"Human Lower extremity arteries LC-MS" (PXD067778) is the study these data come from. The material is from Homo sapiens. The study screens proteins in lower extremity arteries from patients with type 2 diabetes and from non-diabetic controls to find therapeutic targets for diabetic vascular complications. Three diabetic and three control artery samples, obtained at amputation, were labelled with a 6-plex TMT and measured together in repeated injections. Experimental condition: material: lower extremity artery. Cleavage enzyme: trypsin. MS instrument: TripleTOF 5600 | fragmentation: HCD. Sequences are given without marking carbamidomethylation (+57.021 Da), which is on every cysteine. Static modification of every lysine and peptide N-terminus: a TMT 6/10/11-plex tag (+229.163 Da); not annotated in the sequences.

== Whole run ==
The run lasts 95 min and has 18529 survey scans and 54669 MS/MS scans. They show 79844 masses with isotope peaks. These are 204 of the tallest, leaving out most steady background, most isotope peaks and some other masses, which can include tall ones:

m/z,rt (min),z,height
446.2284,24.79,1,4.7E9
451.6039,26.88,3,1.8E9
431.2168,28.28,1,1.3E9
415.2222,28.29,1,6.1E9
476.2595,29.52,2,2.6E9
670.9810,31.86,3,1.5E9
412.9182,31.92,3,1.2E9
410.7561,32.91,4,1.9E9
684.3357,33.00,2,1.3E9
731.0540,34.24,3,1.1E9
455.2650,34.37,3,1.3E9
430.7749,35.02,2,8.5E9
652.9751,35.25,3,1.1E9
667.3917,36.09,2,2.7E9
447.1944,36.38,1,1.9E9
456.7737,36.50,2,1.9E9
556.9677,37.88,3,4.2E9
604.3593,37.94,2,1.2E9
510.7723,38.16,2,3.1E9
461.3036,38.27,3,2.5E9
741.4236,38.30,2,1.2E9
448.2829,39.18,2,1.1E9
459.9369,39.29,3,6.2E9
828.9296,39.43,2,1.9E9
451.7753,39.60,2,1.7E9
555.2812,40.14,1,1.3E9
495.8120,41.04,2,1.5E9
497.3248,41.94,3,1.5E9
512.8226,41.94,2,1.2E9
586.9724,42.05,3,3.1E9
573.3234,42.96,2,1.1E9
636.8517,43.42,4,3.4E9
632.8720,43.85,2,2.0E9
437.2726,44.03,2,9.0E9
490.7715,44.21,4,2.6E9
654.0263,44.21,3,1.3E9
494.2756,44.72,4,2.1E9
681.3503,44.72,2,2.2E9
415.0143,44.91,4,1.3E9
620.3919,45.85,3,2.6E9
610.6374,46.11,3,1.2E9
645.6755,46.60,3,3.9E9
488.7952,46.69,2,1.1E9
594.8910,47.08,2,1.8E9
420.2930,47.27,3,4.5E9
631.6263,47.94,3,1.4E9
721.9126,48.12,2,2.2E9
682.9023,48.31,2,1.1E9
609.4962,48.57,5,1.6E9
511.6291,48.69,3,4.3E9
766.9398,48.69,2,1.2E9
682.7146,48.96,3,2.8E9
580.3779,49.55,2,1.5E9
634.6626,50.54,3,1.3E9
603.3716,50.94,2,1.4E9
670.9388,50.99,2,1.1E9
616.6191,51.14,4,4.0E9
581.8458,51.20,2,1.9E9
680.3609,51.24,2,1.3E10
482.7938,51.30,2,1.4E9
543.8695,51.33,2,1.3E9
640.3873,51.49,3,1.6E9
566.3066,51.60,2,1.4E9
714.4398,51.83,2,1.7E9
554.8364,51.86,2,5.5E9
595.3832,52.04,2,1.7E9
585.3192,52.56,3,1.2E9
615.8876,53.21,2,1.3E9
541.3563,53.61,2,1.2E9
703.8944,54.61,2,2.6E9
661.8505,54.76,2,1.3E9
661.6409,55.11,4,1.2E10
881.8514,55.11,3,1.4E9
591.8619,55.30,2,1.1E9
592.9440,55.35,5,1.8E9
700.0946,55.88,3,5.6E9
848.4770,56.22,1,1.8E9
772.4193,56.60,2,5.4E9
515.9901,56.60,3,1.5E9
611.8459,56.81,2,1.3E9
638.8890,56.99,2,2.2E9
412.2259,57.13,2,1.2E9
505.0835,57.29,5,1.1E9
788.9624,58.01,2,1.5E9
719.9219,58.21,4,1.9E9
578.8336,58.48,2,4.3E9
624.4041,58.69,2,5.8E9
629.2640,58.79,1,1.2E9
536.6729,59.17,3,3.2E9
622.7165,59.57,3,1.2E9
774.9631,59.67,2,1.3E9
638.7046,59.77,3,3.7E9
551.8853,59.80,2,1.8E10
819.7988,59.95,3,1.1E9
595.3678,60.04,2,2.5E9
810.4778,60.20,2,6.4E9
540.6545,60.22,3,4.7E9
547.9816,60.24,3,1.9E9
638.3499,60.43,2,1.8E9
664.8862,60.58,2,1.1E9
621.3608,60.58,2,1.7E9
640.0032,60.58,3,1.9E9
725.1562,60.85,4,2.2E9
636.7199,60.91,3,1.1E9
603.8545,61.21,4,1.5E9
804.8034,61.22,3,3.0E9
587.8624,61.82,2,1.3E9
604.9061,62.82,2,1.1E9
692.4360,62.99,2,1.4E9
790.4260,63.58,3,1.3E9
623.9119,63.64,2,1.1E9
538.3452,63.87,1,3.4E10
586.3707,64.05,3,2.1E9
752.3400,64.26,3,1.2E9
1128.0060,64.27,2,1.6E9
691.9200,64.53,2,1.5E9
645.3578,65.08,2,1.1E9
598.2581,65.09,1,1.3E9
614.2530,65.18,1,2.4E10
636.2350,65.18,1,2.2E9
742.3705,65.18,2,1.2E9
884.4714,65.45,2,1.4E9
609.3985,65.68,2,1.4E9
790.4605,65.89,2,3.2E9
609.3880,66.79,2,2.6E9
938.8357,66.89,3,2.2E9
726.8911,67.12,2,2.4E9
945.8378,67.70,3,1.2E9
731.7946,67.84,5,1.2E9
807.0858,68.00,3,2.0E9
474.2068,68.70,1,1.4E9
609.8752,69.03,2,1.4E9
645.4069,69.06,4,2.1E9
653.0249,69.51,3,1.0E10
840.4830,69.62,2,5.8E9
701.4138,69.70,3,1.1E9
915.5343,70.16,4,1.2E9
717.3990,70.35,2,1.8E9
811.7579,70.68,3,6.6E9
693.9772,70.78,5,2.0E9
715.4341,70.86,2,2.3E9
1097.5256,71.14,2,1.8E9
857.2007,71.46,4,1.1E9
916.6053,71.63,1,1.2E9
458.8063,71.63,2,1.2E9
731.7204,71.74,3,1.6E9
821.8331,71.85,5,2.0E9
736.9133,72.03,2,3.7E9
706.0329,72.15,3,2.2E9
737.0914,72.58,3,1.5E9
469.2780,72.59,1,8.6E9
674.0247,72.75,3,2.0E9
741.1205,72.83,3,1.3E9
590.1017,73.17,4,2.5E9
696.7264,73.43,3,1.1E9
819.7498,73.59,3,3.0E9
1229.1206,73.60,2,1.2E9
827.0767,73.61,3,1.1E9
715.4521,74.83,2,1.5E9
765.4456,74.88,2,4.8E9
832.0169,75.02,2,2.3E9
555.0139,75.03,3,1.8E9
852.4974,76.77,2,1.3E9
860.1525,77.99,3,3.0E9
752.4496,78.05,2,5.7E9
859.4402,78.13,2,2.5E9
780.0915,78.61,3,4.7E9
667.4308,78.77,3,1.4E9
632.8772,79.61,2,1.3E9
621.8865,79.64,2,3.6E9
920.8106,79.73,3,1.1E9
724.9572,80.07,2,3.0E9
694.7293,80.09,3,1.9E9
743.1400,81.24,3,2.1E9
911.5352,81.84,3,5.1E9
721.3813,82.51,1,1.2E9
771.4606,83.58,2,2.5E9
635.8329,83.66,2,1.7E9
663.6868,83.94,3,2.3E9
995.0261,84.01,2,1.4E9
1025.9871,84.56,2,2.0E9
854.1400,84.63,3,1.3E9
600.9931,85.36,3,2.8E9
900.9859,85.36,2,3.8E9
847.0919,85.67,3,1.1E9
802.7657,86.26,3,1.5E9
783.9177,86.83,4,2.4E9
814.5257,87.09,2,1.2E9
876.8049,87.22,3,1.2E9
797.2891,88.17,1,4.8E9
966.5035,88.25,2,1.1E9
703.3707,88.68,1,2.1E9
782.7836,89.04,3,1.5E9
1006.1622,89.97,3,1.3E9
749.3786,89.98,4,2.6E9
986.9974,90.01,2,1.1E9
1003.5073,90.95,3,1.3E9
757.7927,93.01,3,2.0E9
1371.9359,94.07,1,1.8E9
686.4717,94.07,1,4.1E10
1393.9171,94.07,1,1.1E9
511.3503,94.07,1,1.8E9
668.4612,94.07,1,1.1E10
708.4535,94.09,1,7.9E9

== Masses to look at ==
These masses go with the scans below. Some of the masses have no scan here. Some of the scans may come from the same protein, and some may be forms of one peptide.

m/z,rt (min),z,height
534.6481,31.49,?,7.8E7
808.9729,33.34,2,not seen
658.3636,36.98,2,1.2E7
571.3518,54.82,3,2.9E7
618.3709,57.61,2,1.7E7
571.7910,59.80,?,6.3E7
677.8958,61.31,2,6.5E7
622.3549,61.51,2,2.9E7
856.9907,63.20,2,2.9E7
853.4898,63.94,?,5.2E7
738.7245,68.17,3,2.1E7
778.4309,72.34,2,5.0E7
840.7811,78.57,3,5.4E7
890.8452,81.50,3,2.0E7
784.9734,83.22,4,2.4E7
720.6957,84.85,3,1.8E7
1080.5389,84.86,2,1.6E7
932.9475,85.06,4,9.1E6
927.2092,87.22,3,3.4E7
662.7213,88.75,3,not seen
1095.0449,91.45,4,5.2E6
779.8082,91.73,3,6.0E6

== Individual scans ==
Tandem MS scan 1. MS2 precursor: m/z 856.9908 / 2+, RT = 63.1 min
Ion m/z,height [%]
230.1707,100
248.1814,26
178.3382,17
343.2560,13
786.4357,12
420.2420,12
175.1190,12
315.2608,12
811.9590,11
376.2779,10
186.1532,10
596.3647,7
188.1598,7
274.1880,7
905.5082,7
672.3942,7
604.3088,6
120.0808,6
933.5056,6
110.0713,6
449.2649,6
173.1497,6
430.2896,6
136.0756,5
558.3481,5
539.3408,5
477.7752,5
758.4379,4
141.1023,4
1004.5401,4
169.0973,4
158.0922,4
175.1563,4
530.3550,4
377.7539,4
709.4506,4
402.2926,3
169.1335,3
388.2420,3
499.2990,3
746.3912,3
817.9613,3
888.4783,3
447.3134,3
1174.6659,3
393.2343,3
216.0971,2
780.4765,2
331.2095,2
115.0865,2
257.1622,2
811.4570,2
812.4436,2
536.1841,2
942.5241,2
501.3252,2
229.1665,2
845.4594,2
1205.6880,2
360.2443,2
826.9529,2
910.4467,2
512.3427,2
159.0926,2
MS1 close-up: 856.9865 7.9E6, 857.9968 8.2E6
Marked peaks: 376.2779 y1 +K, 539.3408 y2 +Y, 596.3647 y3 +G, 709.4506 y4 +L, 343.2560 b1 +L, 430.2896 b2 +S, 558.3481 b3 +Q, 672.3942 b4 +N, 786.4357 b5 +N, 933.5056 b6 +F, 1004.5401 b7 +A, 315.2608 a1, 402.2926 a2, 530.3550 a3, 758.4379 a5, 905.5082 a6, 120.0808 imm(F), 136.0756 imm(Y), 230.1707 cleaved tag
Possible identities:
  LSQNNFALGYK, 99%
Protein: Non-selective voltage-gated ion channel VDAC3 (VDAC3, Q9Y277)

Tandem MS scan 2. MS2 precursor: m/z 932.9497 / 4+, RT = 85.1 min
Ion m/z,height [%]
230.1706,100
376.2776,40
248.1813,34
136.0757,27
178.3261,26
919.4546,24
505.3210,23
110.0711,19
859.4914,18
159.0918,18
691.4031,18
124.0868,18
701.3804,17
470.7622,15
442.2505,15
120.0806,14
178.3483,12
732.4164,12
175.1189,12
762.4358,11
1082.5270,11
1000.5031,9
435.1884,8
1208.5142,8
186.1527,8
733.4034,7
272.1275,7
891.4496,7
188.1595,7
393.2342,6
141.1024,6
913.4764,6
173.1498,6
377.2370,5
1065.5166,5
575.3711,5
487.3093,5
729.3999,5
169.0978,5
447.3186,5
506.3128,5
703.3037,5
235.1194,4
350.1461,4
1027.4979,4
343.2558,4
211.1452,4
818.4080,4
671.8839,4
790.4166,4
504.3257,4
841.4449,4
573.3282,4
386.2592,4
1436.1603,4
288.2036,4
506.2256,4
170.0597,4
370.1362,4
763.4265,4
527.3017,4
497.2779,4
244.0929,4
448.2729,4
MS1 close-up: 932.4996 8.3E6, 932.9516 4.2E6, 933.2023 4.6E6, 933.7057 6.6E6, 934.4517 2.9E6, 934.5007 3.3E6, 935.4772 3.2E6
Marked peaks: 376.2776 y1 +K, 505.3210 y2 +E, 691.4031 y3 +W, 762.4358 y4 +A, 859.4914 y5 +P, 377.2370 b1 +F, 448.2729 b2 +A, 790.4166 b8, 919.4546 b9 +E, 1082.5270 b10 +Y, 1208.5142 b20^2+, 487.3093 y2-H2O, 841.4449 y12-H2O^2+, 244.0929 int. GGE, 120.0806 imm(F), 136.0757 imm(Y), 159.0918 imm(W), 230.1706 cleaved tag
Possible identities:
  FAGGGGGGEYMEQEEDWDRDLLLDPAWEK, 90%
Protein: Alpha-actinin-3 (ACTN3, Q08043)

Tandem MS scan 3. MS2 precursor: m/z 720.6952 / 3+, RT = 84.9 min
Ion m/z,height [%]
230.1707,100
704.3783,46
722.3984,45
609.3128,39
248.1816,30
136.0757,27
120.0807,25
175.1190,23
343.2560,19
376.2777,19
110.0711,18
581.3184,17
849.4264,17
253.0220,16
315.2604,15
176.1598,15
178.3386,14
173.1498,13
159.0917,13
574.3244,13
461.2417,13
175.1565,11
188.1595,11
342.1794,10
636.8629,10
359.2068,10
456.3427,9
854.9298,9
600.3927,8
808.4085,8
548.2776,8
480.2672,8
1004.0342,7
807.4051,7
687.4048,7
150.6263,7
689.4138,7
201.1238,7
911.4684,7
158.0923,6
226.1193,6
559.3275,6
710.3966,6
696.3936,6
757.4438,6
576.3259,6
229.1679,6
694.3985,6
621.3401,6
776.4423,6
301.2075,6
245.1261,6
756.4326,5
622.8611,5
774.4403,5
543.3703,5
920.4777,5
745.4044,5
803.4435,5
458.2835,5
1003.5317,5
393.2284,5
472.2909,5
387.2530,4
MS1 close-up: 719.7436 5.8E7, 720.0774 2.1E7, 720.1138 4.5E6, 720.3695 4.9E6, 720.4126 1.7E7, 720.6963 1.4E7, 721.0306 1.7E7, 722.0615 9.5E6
Marked peaks: 175.1190 y1 +R, 393.2284 y3 +FA, 621.3401 y5 +VE, 807.4051 y7 +GE, 920.4777 y8 +L, 301.2075 b1 +A, 461.2417 b2 +C, 574.3244 b3 +L, 687.4048 b4 +I, 774.4403 b5 +S, 158.0923 y1-NH3, 756.4326 b5-H2O, 120.0807 imm(F), 136.0757 imm(Y), 230.1707 cleaved tag
Possible identities:
  ACLISMGYDLGEVEFAR, 99%
Protein: Alpha-actinin-3 (ACTN3, Q08043)

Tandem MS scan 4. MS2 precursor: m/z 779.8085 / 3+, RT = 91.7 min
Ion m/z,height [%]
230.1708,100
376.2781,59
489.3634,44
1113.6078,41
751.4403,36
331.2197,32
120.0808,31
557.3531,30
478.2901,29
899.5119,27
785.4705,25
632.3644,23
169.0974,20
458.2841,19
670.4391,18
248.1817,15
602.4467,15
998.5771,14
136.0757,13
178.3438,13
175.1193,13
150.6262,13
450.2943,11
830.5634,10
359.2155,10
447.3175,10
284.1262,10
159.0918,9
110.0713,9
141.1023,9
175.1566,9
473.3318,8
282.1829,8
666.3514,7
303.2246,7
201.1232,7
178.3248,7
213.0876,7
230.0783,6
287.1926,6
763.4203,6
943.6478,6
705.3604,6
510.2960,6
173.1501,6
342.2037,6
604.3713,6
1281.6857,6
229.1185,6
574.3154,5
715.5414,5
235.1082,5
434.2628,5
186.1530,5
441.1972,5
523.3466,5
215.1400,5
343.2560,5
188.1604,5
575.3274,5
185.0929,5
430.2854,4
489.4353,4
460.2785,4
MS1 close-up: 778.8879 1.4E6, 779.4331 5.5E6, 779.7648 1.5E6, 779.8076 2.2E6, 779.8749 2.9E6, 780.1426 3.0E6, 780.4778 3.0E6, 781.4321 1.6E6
Marked peaks: 376.2781 y1 +K, 489.3634 y2 +I, 602.4467 y3 +I, 715.5414 y4 +L, 830.5634 y5 +D, 943.6478 y6 +L, 359.2155 b1 +E, 458.2841 b2 +V, 557.3531 b3 +V, 670.4391 b4 +L, 785.4705 b5 +D, 899.5119 b6 +N, 998.5771 b7 +V, 1113.6078 b8 +D, 1281.6857 b10 +PA, 331.2197 a1, 430.2854 a2, 141.1023 int. PA-CO, 169.0974 int. PA, 185.0929 int. DP-CO, 201.1232 int. LD-CO, 213.0876 int. DP, 229.1185 int. LD, 230.0783 int. DN, 282.1829 int. PAI, 284.1262 int. DPA, 342.2037 int. ILD, 510.2960 int. PAILD, 230.1708 cleaved tag
Possible identities:
  EVVLDNVDPAILDLIIK, 99%
Protein: Kelch-like protein 41 (KLHL41, O60662)

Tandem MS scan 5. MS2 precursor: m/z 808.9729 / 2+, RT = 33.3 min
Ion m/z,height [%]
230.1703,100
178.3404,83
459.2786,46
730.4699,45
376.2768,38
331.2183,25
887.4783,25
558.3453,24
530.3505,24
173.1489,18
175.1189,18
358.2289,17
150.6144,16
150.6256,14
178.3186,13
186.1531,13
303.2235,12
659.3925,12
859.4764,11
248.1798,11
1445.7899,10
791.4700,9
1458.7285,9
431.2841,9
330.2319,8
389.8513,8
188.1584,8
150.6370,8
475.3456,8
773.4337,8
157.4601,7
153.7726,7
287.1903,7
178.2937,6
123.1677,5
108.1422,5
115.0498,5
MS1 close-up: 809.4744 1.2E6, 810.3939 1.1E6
Marked peaks: 376.2768 y1 +K, 475.3456 y2 +V, 730.4699 y5 +PGT, 331.2183 b1 +T, 459.2786 b2 +Q, 558.3453 b3 +V, 659.3925 b4 +T, 773.4337 b5 +N, 887.4783 b6 +N, 303.2235 a1, 431.2841 a2, 530.3505 a3, 230.1703 cleaved tag
Possible identities:
  TQVTNNPGTVK, 99%
Protein: Isoform 3 of PDZ and LIM domain protein 5 (PDLIM5, Q96HC4-3)

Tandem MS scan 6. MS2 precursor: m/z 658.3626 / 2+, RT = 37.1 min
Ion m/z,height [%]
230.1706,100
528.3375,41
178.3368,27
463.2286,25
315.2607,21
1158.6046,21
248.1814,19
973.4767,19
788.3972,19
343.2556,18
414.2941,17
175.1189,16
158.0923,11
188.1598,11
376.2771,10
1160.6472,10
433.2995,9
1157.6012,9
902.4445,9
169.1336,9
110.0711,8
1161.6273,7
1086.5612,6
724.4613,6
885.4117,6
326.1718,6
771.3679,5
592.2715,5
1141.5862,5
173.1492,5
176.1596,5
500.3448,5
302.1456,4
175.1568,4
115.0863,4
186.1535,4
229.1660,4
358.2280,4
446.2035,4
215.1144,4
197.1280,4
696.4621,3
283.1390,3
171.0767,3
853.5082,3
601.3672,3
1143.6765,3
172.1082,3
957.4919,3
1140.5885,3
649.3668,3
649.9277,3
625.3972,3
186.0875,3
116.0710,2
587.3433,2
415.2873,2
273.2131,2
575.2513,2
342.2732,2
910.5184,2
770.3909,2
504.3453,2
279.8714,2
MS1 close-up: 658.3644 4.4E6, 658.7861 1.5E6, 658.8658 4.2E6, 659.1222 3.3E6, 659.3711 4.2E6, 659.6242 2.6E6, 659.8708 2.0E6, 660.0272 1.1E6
Marked peaks: 175.1189 y1 +R, 463.2286 y5, 592.2715 y6 +E, 788.3972 y8 +PV, 902.4445 y9 +N, 973.4767 y10 +A, 343.2556 b1 +I, 414.2941 b2 +A, 528.3375 b3 +N, 625.3972 b4 +P, 724.4613 b5 +V, 853.5082 b6 +E, 910.5184 b7 +G, 158.0923 y1-NH3, 215.1144 y2-NH3, 302.1456 y3-NH3, 446.2035 y5-NH3, 575.2513 y6-NH3, 770.3909 y8-H2O, 771.3679 y8-NH3, 885.4117 y9-NH3, 315.2607 a1, 500.3448 a3, 696.4621 a5, 649.3668 precursor-H2O^2+, 169.1336 int. PV-CO, 186.0875 int. AN, 197.1280 int. PV, 326.1718 int. PVE, 230.1706 cleaved tag
Possible identities:
  IANPVEGSSGR, 99%
Protein: Poly(rC)-binding protein 1 (PCBP1, Q15365)

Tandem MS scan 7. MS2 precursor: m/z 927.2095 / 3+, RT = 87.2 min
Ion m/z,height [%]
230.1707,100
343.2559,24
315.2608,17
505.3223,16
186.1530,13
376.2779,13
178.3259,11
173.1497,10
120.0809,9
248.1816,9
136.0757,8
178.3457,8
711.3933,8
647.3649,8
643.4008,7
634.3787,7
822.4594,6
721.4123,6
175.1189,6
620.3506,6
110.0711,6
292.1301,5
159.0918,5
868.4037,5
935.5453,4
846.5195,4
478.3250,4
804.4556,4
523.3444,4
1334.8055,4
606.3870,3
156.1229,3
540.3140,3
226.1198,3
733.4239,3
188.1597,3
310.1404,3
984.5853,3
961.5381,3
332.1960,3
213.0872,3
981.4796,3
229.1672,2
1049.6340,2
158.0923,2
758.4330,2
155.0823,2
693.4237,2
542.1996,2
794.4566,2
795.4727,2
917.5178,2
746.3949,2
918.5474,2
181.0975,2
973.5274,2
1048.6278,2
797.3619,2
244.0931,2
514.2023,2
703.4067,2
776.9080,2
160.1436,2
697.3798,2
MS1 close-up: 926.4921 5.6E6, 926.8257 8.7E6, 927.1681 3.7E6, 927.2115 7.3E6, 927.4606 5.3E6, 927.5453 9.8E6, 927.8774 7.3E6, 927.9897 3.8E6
Marked peaks: 376.2779 y1 +K, 505.3223 y2 +E, 620.3506 y3 +D, 846.5195 y5 +LL, 961.5381 y6 +D, 343.2559 b1 +L, 634.3787 b3 +YQ, 721.4123 b4 +S, 822.4594 b5 +T, 935.5453 b6 +L, 1048.6278 b7 +L, 703.4067 b4-H2O, 804.4556 b5-H2O, 315.2608 a1, 478.3250 a2, 606.3870 a3, 643.4008 int. DGLK, 136.0757 imm(Y), 230.1707 cleaved tag, 1049.6340 b7 13C
Possible identities:
  LYQSTLLQDGLKDLLDEK, 99%
Protein: Kelch-like protein 41 (KLHL41, O60662)

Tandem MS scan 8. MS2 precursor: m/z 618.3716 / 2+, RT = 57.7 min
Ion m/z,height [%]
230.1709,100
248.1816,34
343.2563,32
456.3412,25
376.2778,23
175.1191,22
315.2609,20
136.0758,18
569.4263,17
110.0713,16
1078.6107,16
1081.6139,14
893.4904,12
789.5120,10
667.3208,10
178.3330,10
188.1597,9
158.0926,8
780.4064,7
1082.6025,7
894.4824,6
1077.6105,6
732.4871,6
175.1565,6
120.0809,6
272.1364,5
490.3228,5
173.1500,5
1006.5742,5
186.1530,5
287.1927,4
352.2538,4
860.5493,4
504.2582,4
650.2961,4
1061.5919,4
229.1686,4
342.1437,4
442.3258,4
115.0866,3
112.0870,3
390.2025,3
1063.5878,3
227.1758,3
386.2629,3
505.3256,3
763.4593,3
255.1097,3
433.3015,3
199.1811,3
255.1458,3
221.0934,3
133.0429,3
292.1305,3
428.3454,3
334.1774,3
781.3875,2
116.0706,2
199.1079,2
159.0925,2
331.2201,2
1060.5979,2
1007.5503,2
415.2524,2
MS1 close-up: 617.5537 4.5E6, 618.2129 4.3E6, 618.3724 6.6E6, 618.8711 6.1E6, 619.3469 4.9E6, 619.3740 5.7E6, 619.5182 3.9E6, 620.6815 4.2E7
Marked peaks: 175.1191 y1 +R, 504.2582 y5, 667.3208 y6 +Y, 780.4064 y7 +I, 893.4904 y8 +L, 343.2563 b1 +L, 456.3412 b2 +L, 569.4263 b3 +I, 732.4871 b4 +Y, 789.5120 b5 +G, 860.5493 b6 +A, 158.0926 y1-NH3, 272.1364 y2-NH3, 650.2961 y6-NH3, 315.2609 a1, 428.3454 a2, 292.1305 int. YGA, 334.1774 int. IYG, 112.0870 imm(R-NH3), 136.0758 imm(Y), 230.1709 cleaved tag
Possible identities:
  LLIYGASNR, 99%

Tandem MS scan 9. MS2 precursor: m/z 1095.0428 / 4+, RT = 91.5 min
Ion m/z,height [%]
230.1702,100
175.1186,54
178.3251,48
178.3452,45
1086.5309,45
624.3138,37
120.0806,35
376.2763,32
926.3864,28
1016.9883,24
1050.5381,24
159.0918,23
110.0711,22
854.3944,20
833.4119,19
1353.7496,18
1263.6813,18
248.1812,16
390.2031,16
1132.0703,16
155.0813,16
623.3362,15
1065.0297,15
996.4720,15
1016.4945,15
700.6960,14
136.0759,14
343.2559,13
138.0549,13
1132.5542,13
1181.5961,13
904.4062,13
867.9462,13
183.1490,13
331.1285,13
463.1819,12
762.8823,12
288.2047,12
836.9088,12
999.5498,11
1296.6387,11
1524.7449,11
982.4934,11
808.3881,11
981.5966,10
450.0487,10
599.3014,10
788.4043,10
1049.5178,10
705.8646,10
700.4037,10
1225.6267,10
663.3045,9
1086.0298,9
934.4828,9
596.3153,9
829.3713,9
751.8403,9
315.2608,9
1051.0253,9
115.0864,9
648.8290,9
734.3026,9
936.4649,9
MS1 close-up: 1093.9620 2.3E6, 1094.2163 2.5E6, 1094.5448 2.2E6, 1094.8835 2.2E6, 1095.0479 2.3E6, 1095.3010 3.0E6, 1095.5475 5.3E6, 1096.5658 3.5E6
Marked peaks: 175.1186 y1 +R, 663.3045 y6, 833.4119 y8 +GL, 996.4720 y9 +Y, 390.2031 b1 +C, 624.3138 b3 +PH, 599.3014 b8^2+, 1296.6387 b9 +V, 648.8290 b9^2+, 705.8646 b10^2+ +N, 1524.7449 b11 +N, 762.8823 b11^2+, 867.9462 b13^2+ +PL, 936.4649 b14^2+ +H, 1050.5381 b16^2+ +LD, 700.6960 b16^3+, 1132.0703 b17^2+ +Y, 1181.5961 b18^2+ +V, 596.3153 a3, 110.0711 imm(H), 120.0806 imm(F), 136.0759 imm(Y), 230.1702 cleaved tag
Possible identities:
  CPHPLTFDVNNPLHLDYVMAAANLFAQTYGLTGSQDR at M+1, 75%
  CPHPLTFDVNNPLHLDYVMAAAN[+0.9840]LFAQTYGLTGSQDR, 15%
Deamidation and a 13C precursor both add about 1 Da.
Protein: Ubiquitin-like modifier-activating enzyme 1 (UBA1, P22314)

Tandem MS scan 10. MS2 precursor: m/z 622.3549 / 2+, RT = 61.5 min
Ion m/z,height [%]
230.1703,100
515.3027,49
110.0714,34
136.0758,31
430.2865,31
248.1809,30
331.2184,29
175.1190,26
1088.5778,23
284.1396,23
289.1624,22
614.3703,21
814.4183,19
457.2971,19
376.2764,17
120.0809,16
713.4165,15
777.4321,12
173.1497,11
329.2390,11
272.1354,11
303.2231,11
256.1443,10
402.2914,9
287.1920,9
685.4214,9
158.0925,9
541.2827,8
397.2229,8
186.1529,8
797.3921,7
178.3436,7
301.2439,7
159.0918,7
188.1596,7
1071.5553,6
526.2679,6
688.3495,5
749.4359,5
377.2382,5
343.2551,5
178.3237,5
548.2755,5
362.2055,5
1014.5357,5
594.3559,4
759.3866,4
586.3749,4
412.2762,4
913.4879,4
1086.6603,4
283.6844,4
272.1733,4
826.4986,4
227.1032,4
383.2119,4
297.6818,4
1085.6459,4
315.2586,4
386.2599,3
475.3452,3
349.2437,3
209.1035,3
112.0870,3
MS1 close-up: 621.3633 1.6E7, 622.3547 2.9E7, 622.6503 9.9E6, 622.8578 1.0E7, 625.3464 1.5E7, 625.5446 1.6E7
Marked peaks: 175.1190 y1 +R, 289.1624 y2 +N, 814.4183 y6, 913.4879 y7 +V, 331.2184 b1 +T, 430.2865 b2 +V, 713.4165 b4 +PW, 826.4986 b5 +L, 158.0925 y1-NH3, 272.1354 y2-NH3, 797.3921 y6-NH3, 412.2762 b2-H2O, 303.2231 a1, 402.2914 a2, 685.4214 a4, 397.2229 int. PWL, 526.2679 int. PWLE, 112.0870 imm(R-NH3), 159.0918 imm(W), 230.1703 cleaved tag
Possible identities:
  TVPWLENR, 99%
Protein: Alpha-actinin-3 (ACTN3, Q08043)
Likely co-fragmented peptide: LGDVYVNDAFGTAHR/3 at m/z 621.99, with 383.2119 y3, 515.3027 b3, 541.2827 y5, 614.3703 b4, 688.3495 y6, 759.3866 y7, 777.4321 b5

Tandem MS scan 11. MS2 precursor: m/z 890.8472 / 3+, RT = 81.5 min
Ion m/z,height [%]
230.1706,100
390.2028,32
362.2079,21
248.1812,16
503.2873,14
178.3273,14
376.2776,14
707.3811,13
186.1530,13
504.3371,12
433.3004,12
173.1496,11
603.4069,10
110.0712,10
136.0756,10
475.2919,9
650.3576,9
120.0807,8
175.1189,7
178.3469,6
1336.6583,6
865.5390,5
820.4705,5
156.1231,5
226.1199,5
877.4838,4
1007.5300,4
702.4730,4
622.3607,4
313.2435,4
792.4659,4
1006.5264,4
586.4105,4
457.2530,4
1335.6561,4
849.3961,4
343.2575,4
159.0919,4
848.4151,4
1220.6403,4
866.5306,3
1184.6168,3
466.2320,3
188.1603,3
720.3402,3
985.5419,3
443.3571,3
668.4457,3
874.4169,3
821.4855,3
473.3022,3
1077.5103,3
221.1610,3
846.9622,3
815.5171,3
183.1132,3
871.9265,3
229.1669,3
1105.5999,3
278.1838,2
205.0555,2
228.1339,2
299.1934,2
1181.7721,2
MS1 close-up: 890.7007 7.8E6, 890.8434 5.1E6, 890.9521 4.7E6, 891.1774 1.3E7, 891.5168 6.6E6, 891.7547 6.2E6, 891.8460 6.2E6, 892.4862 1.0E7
Marked peaks: 376.2776 y1 +K, 433.3004 y2 +G, 504.3371 y3 +A, 603.4069 y4 +V, 702.4730 y5 +V, 865.5390 y6 +Y, 668.4457 y8^2+ +KI, 390.2028 b1 +C, 503.2873 b2 +L, 650.3576 b3 +F, 707.3811 b4 +G, 820.4705 b5 +L, 877.4838 b6 +G, 1006.5264 b7 +E, 1105.5999 b8 +V, 1335.6561 b10 +DD, 846.9622 b11^2+ +K, 362.2079 a1, 475.2919 a2, 622.3607 a3, 792.4659 a5, 228.1339 int. GLG, 120.0807 imm(F), 136.0756 imm(Y), 230.1706 cleaved tag, 1007.5300 b7 13C, 1336.6583 b10 13C
Possible identities:
  CLFGLGEVDDKIYVVAGK, 99%
Protein: Kelch-like protein 41 (KLHL41, O60662)

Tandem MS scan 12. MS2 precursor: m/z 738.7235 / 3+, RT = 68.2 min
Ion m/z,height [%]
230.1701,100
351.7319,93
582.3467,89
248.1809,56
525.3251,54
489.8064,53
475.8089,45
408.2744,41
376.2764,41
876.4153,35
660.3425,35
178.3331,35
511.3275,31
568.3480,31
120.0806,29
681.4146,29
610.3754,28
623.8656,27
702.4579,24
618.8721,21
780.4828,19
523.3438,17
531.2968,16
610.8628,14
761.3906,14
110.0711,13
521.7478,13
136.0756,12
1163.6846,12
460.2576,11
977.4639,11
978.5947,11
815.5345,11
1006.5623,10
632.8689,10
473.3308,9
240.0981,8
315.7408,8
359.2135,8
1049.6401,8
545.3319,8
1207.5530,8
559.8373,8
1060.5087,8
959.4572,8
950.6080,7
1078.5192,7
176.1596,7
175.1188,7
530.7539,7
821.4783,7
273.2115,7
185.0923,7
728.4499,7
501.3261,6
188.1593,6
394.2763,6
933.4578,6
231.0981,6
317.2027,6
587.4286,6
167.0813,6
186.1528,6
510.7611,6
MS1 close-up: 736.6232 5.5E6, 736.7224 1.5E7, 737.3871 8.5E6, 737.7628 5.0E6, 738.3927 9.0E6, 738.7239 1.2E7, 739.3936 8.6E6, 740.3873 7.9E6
Marked peaks: 376.2764 y1 +K, 523.3438 y2 +F, 610.3754 y3 +S, 681.4146 y4 +A, 780.4828 y5 +V, 359.2135 b1 +E, 460.2576 b2 +T, 531.2968 b3 +A, 660.3425 b4 +E, 761.3906 b5 +T, 876.4153 b6 +D, 977.4639 b7 +T, 1078.5192 b8 +T, 1207.5530 b9 +E, 959.4572 b7-H2O, 1060.5087 b8-H2O, 120.0806 imm(F), 230.1701 cleaved tag
Possible identities:
  ETAETDTTEQVVASFK, 99%
Protein: Alpha-actinin-3 (ACTN3, Q08043)

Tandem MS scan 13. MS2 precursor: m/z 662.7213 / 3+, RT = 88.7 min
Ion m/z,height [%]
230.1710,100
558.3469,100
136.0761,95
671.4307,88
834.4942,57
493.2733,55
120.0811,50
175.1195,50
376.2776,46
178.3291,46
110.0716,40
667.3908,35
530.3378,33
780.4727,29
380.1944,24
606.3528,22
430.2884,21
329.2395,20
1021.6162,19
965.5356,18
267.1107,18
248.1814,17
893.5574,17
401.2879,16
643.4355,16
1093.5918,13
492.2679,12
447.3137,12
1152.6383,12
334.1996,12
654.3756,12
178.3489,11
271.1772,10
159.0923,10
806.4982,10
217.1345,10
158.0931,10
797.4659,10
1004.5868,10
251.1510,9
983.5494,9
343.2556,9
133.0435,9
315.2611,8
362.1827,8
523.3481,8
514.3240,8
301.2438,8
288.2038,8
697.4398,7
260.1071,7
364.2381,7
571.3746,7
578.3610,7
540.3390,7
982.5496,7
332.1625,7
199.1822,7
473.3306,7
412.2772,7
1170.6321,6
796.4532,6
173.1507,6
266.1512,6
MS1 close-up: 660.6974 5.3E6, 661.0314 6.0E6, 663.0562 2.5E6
Marked peaks: 175.1195 y1 +R, 288.2038 y2 +I, 401.2879 y3 +I, 667.3908 y5 +HE, 334.1996 y5^2+, 780.4727 y6 +L, 893.5574 y7 +L, 1021.6162 y8 +Q, 329.2395 b1 +V, 430.2884 b2 +T, 558.3469 b3 +Q, 671.4307 b4 +L, 834.4942 b5 +Y, 965.5356 b6 +M, 1093.5918 b7 +Q, 158.0931 y1-NH3, 271.1772 y2-NH3, 1004.5868 y8-NH3, 412.2772 b2-H2O, 540.3390 b3-H2O, 301.2438 a1, 643.4355 a4, 806.4982 a5, 251.1510 int. LH, 260.1071 int. MQ, 267.1107 int. HE, 362.1827 int. LHE-H2O, 364.2381 int. LLH, 380.1944 int. LHE, 110.0716 imm(H), 136.0761 imm(Y), 230.1710 cleaved tag
Possible identities:
  VTQLYMQLLHEIIR, 99%
Protein: Angiopoietin-related protein 1 (ANGPTL1, O95841) (or a close relative)

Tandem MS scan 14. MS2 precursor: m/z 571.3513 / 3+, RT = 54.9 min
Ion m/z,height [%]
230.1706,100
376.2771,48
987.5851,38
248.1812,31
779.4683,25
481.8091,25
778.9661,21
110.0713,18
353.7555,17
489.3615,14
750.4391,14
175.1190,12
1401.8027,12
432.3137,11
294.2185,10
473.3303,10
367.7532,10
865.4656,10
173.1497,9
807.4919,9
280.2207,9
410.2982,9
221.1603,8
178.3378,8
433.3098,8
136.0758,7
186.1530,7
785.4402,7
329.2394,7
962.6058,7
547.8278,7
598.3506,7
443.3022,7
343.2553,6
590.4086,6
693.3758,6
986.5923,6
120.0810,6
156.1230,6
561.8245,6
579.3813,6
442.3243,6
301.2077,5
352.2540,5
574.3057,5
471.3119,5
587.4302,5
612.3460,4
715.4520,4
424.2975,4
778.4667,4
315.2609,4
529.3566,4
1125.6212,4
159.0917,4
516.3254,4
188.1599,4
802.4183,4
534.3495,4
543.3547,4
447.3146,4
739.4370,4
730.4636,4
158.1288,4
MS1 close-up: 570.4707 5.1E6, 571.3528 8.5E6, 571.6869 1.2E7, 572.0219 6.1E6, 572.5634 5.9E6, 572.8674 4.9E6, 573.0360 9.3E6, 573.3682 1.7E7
Marked peaks: 376.2771 y1 +K, 489.3615 y2 +L, 590.4086 y3 +T, 750.4391 y4 +C, 865.4656 y5 +D, 1125.6212 y7 +FI, 587.4302 b1 +K, 294.2185 b1^2+, 367.7532 b2^2+ +F, 424.2975 b3^2+ +I, 962.6058 b4 +D, 481.8091 b4^2+, 561.8245 b5^2+ +C, 612.3460 b6^2+ +T, 120.0810 imm(F), 230.1706 cleaved tag
Possible identities:
  KFIDCTLK, 99%
Protein: Kelch-like protein 41 (KLHL41, O60662)

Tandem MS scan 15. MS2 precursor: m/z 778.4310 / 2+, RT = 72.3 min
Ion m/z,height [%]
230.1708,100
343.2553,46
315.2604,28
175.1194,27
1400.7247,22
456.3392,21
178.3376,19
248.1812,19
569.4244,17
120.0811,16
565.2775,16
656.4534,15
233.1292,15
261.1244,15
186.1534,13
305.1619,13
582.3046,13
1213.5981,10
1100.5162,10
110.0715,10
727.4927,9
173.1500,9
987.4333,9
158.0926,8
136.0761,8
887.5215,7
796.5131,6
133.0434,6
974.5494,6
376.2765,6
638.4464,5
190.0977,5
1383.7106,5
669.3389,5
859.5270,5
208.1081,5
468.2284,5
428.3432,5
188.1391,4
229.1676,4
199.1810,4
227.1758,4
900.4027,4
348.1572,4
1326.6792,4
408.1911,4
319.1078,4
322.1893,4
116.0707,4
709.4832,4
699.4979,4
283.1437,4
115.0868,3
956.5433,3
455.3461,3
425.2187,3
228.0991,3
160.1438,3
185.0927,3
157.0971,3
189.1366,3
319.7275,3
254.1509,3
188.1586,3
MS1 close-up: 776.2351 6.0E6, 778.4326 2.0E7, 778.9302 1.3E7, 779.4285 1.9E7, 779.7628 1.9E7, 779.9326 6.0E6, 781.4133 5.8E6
Marked peaks: 175.1194 y1 +R, 322.1893 y2 +F, 582.3046 y4 +PY, 669.3389 y5 +S, 900.4027 y7 +AC, 987.4333 y8 +S, 1100.5162 y9 +L, 1213.5981 y10 +I, 343.2553 b1 +L, 456.3392 b2 +I, 569.4244 b3 +L, 656.4534 b4 +S, 727.4927 b5 +A, 887.5215 b6 +C, 974.5494 b7 +S, 158.0926 y1-NH3, 305.1619 y2-NH3, 468.2284 y3-NH3, 565.2775 y4-NH3, 638.4464 b4-H2O, 709.4832 b5-H2O, 956.5433 b7-H2O, 315.2604 a1, 428.3432 a2, 699.4979 a5, 859.5270 a6, 157.0971 int. SP-CO, 185.0927 int. SP, 199.1810 int. IL-CO, 227.1758 int. IL, 233.1292 int. PY-CO, 261.1244 int. PY, 319.1078 int. SAC, 348.1572 int. SPY, 408.1911 int. PYF, 120.0811 imm(F), 133.0434 imm(C(cam)), 136.0761 imm(Y), 230.1708 cleaved tag
Possible identities:
  LILSACSPYFR, 99%
Protein: Kelch-like protein 41 (KLHL41, O60662)

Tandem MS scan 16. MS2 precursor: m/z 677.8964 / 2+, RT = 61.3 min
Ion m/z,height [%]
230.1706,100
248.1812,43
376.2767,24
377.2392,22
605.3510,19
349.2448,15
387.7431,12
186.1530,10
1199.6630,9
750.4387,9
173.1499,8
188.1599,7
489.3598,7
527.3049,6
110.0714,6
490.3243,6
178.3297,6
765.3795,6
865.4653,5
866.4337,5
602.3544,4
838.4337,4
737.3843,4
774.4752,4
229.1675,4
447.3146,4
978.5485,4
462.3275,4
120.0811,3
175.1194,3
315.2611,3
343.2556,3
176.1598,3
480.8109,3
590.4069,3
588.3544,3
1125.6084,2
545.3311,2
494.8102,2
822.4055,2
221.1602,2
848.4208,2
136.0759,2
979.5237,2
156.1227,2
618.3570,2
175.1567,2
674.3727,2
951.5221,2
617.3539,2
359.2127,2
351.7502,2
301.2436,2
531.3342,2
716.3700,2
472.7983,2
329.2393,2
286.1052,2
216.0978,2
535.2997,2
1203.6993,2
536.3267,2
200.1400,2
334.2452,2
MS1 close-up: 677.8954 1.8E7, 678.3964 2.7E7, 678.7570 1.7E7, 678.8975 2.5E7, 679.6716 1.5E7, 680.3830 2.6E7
Against scan 14, the neutral mass is about 357.25 Da lighter. Shared peaks include scan 14's y1, y2, y3, y4 and y5. Moved by the same mass: scan 14's b4 to 605.3510 (b3 here).
Marked peaks: 376.2767 y1 +K, 489.3598 y2 +L, 590.4069 y3 +T, 750.4387 y4 +C, 865.4653 y5 +D, 978.5485 y6 +I, 377.2392 b1 +F, 490.3243 b2 +I, 605.3510 b3 +D, 765.3795 b4 +C, 866.4337 b5 +T, 979.5237 b6 +L, 848.4208 b5-H2O, 349.2448 a1, 462.3275 a2, 737.3843 a4, 838.4337 a5, 951.5221 a6, 120.0811 imm(F), 230.1706 cleaved tag
Possible identities:
  FIDCTLK, 99%
Protein: Kelch-like protein 41 (KLHL41, O60662)

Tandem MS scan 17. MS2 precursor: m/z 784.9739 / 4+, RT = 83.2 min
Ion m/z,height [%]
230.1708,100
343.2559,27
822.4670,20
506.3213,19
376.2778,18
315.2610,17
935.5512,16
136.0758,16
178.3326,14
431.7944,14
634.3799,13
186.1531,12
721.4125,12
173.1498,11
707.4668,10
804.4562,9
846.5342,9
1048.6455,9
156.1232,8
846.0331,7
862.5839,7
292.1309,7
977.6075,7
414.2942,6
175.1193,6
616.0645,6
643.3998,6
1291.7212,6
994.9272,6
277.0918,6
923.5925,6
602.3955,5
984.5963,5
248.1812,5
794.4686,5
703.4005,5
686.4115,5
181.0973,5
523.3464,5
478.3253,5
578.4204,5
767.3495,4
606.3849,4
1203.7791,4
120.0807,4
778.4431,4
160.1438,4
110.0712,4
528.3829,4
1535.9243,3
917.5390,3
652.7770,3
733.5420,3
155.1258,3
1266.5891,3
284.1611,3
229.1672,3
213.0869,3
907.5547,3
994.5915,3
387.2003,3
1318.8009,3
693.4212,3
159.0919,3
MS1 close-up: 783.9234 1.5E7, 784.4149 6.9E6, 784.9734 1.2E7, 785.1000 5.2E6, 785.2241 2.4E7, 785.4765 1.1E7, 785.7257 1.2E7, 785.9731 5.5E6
Against scan 7, this peptide measures about 357.26 Da heavier. The peaks in common include that scan's b1, b3, b4, b5, b6 and y1. Moved by the same mass: scan 7's y2 to 862.5839 (y3 here), y3 to 977.6075 (y4 here), y5 to 1203.7791 (y6 here), y6 to 1318.8009 (y7 here).
Marked peaks: 376.2778 y1 +K, 733.5420 y2 +K, 862.5839 y3 +E, 431.7944 y3^2+, 977.6075 y4 +D, 1203.7791 y6 +LL, 602.3955 y6^2+, 1318.8009 y7 +D, 923.5925 y10^2+ +GLK, 616.0645 y10^3+, 343.2559 b1 +L, 506.3213 b2 +Y, 634.3799 b3 +Q, 721.4125 b4 +S, 822.4670 b5 +T, 935.5512 b6 +L, 1291.7212 b9 +LQD, 703.4005 b4-H2O, 804.4562 b5-H2O, 917.5390 b6-H2O, 315.2610 a1, 478.3253 a2, 606.3849 a3, 693.4212 a4, 794.4686 a5, 907.5547 a6, 292.1309 int. YQ, 643.3998 int. DGLK, 136.0758 imm(Y), 230.1708 cleaved tag
Possible identities:
  LYQSTLLQDGLKDLLDEKK, 99%
Protein: Kelch-like protein 41 (KLHL41, O60662)

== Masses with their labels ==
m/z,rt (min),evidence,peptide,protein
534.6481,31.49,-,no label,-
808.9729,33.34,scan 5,TQVTNNPGTVK,PDLIM5
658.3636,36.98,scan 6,IANPVEGSSGR,PCBP1
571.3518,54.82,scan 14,KFIDCTLK,KLHL41
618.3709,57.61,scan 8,LLIYGASNR,-
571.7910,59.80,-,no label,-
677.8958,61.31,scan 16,FIDCTLK,KLHL41
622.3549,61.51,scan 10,TVPWLENR,ACTN3
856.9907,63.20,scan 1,LSQNNFALGYK,VDAC3
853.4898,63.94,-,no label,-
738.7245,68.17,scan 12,ETAETDTTEQVVASFK,ACTN3
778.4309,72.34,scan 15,LILSACSPYFR,KLHL41
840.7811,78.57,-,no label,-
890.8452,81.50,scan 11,CLFGLGEVDDKIYVVAGK,KLHL41
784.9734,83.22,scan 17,LYQSTLLQDGLKDLLDEKK,KLHL41
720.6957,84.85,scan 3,ACLISMGYDLGEVEFAR,ACTN3
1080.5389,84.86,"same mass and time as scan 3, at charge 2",ACLISMGYDLGEVEFAR,ACTN3
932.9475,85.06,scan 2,FAGGGGGGEYMEQEEDWDRDLLLDPAWEK,ACTN3
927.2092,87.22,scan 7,LYQSTLLQDGLKDLLDEK,KLHL41
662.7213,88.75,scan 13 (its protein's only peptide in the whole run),VTQLYMQLLHEIIR,ANGPTL1 (or a close relative) (rests on one peptide)
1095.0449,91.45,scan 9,CPHPLTFDVNNPLHLDYVMAAANLFAQTYGLTGSQDR at M+1 (uncertain),UBA1
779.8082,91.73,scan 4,EVVLDNVDPAILDLIIK,KLHL41

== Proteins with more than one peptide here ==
- Scans 2, 3, 10 and 12: 4 peptides of Alpha-actinin-3 (ACTN3, Q08043). These scans cover residues 17-45, 307-314, 787-803 and 828-843 of its 901 residues.
- Scans 4, 7, 11, 14, 15, 16 and 17: 7 peptides of Kelch-like protein 41 (KLHL41, O60662). These scans cover residues 13-38, 49-59, 73-89 and 389-406 of its 606 residues.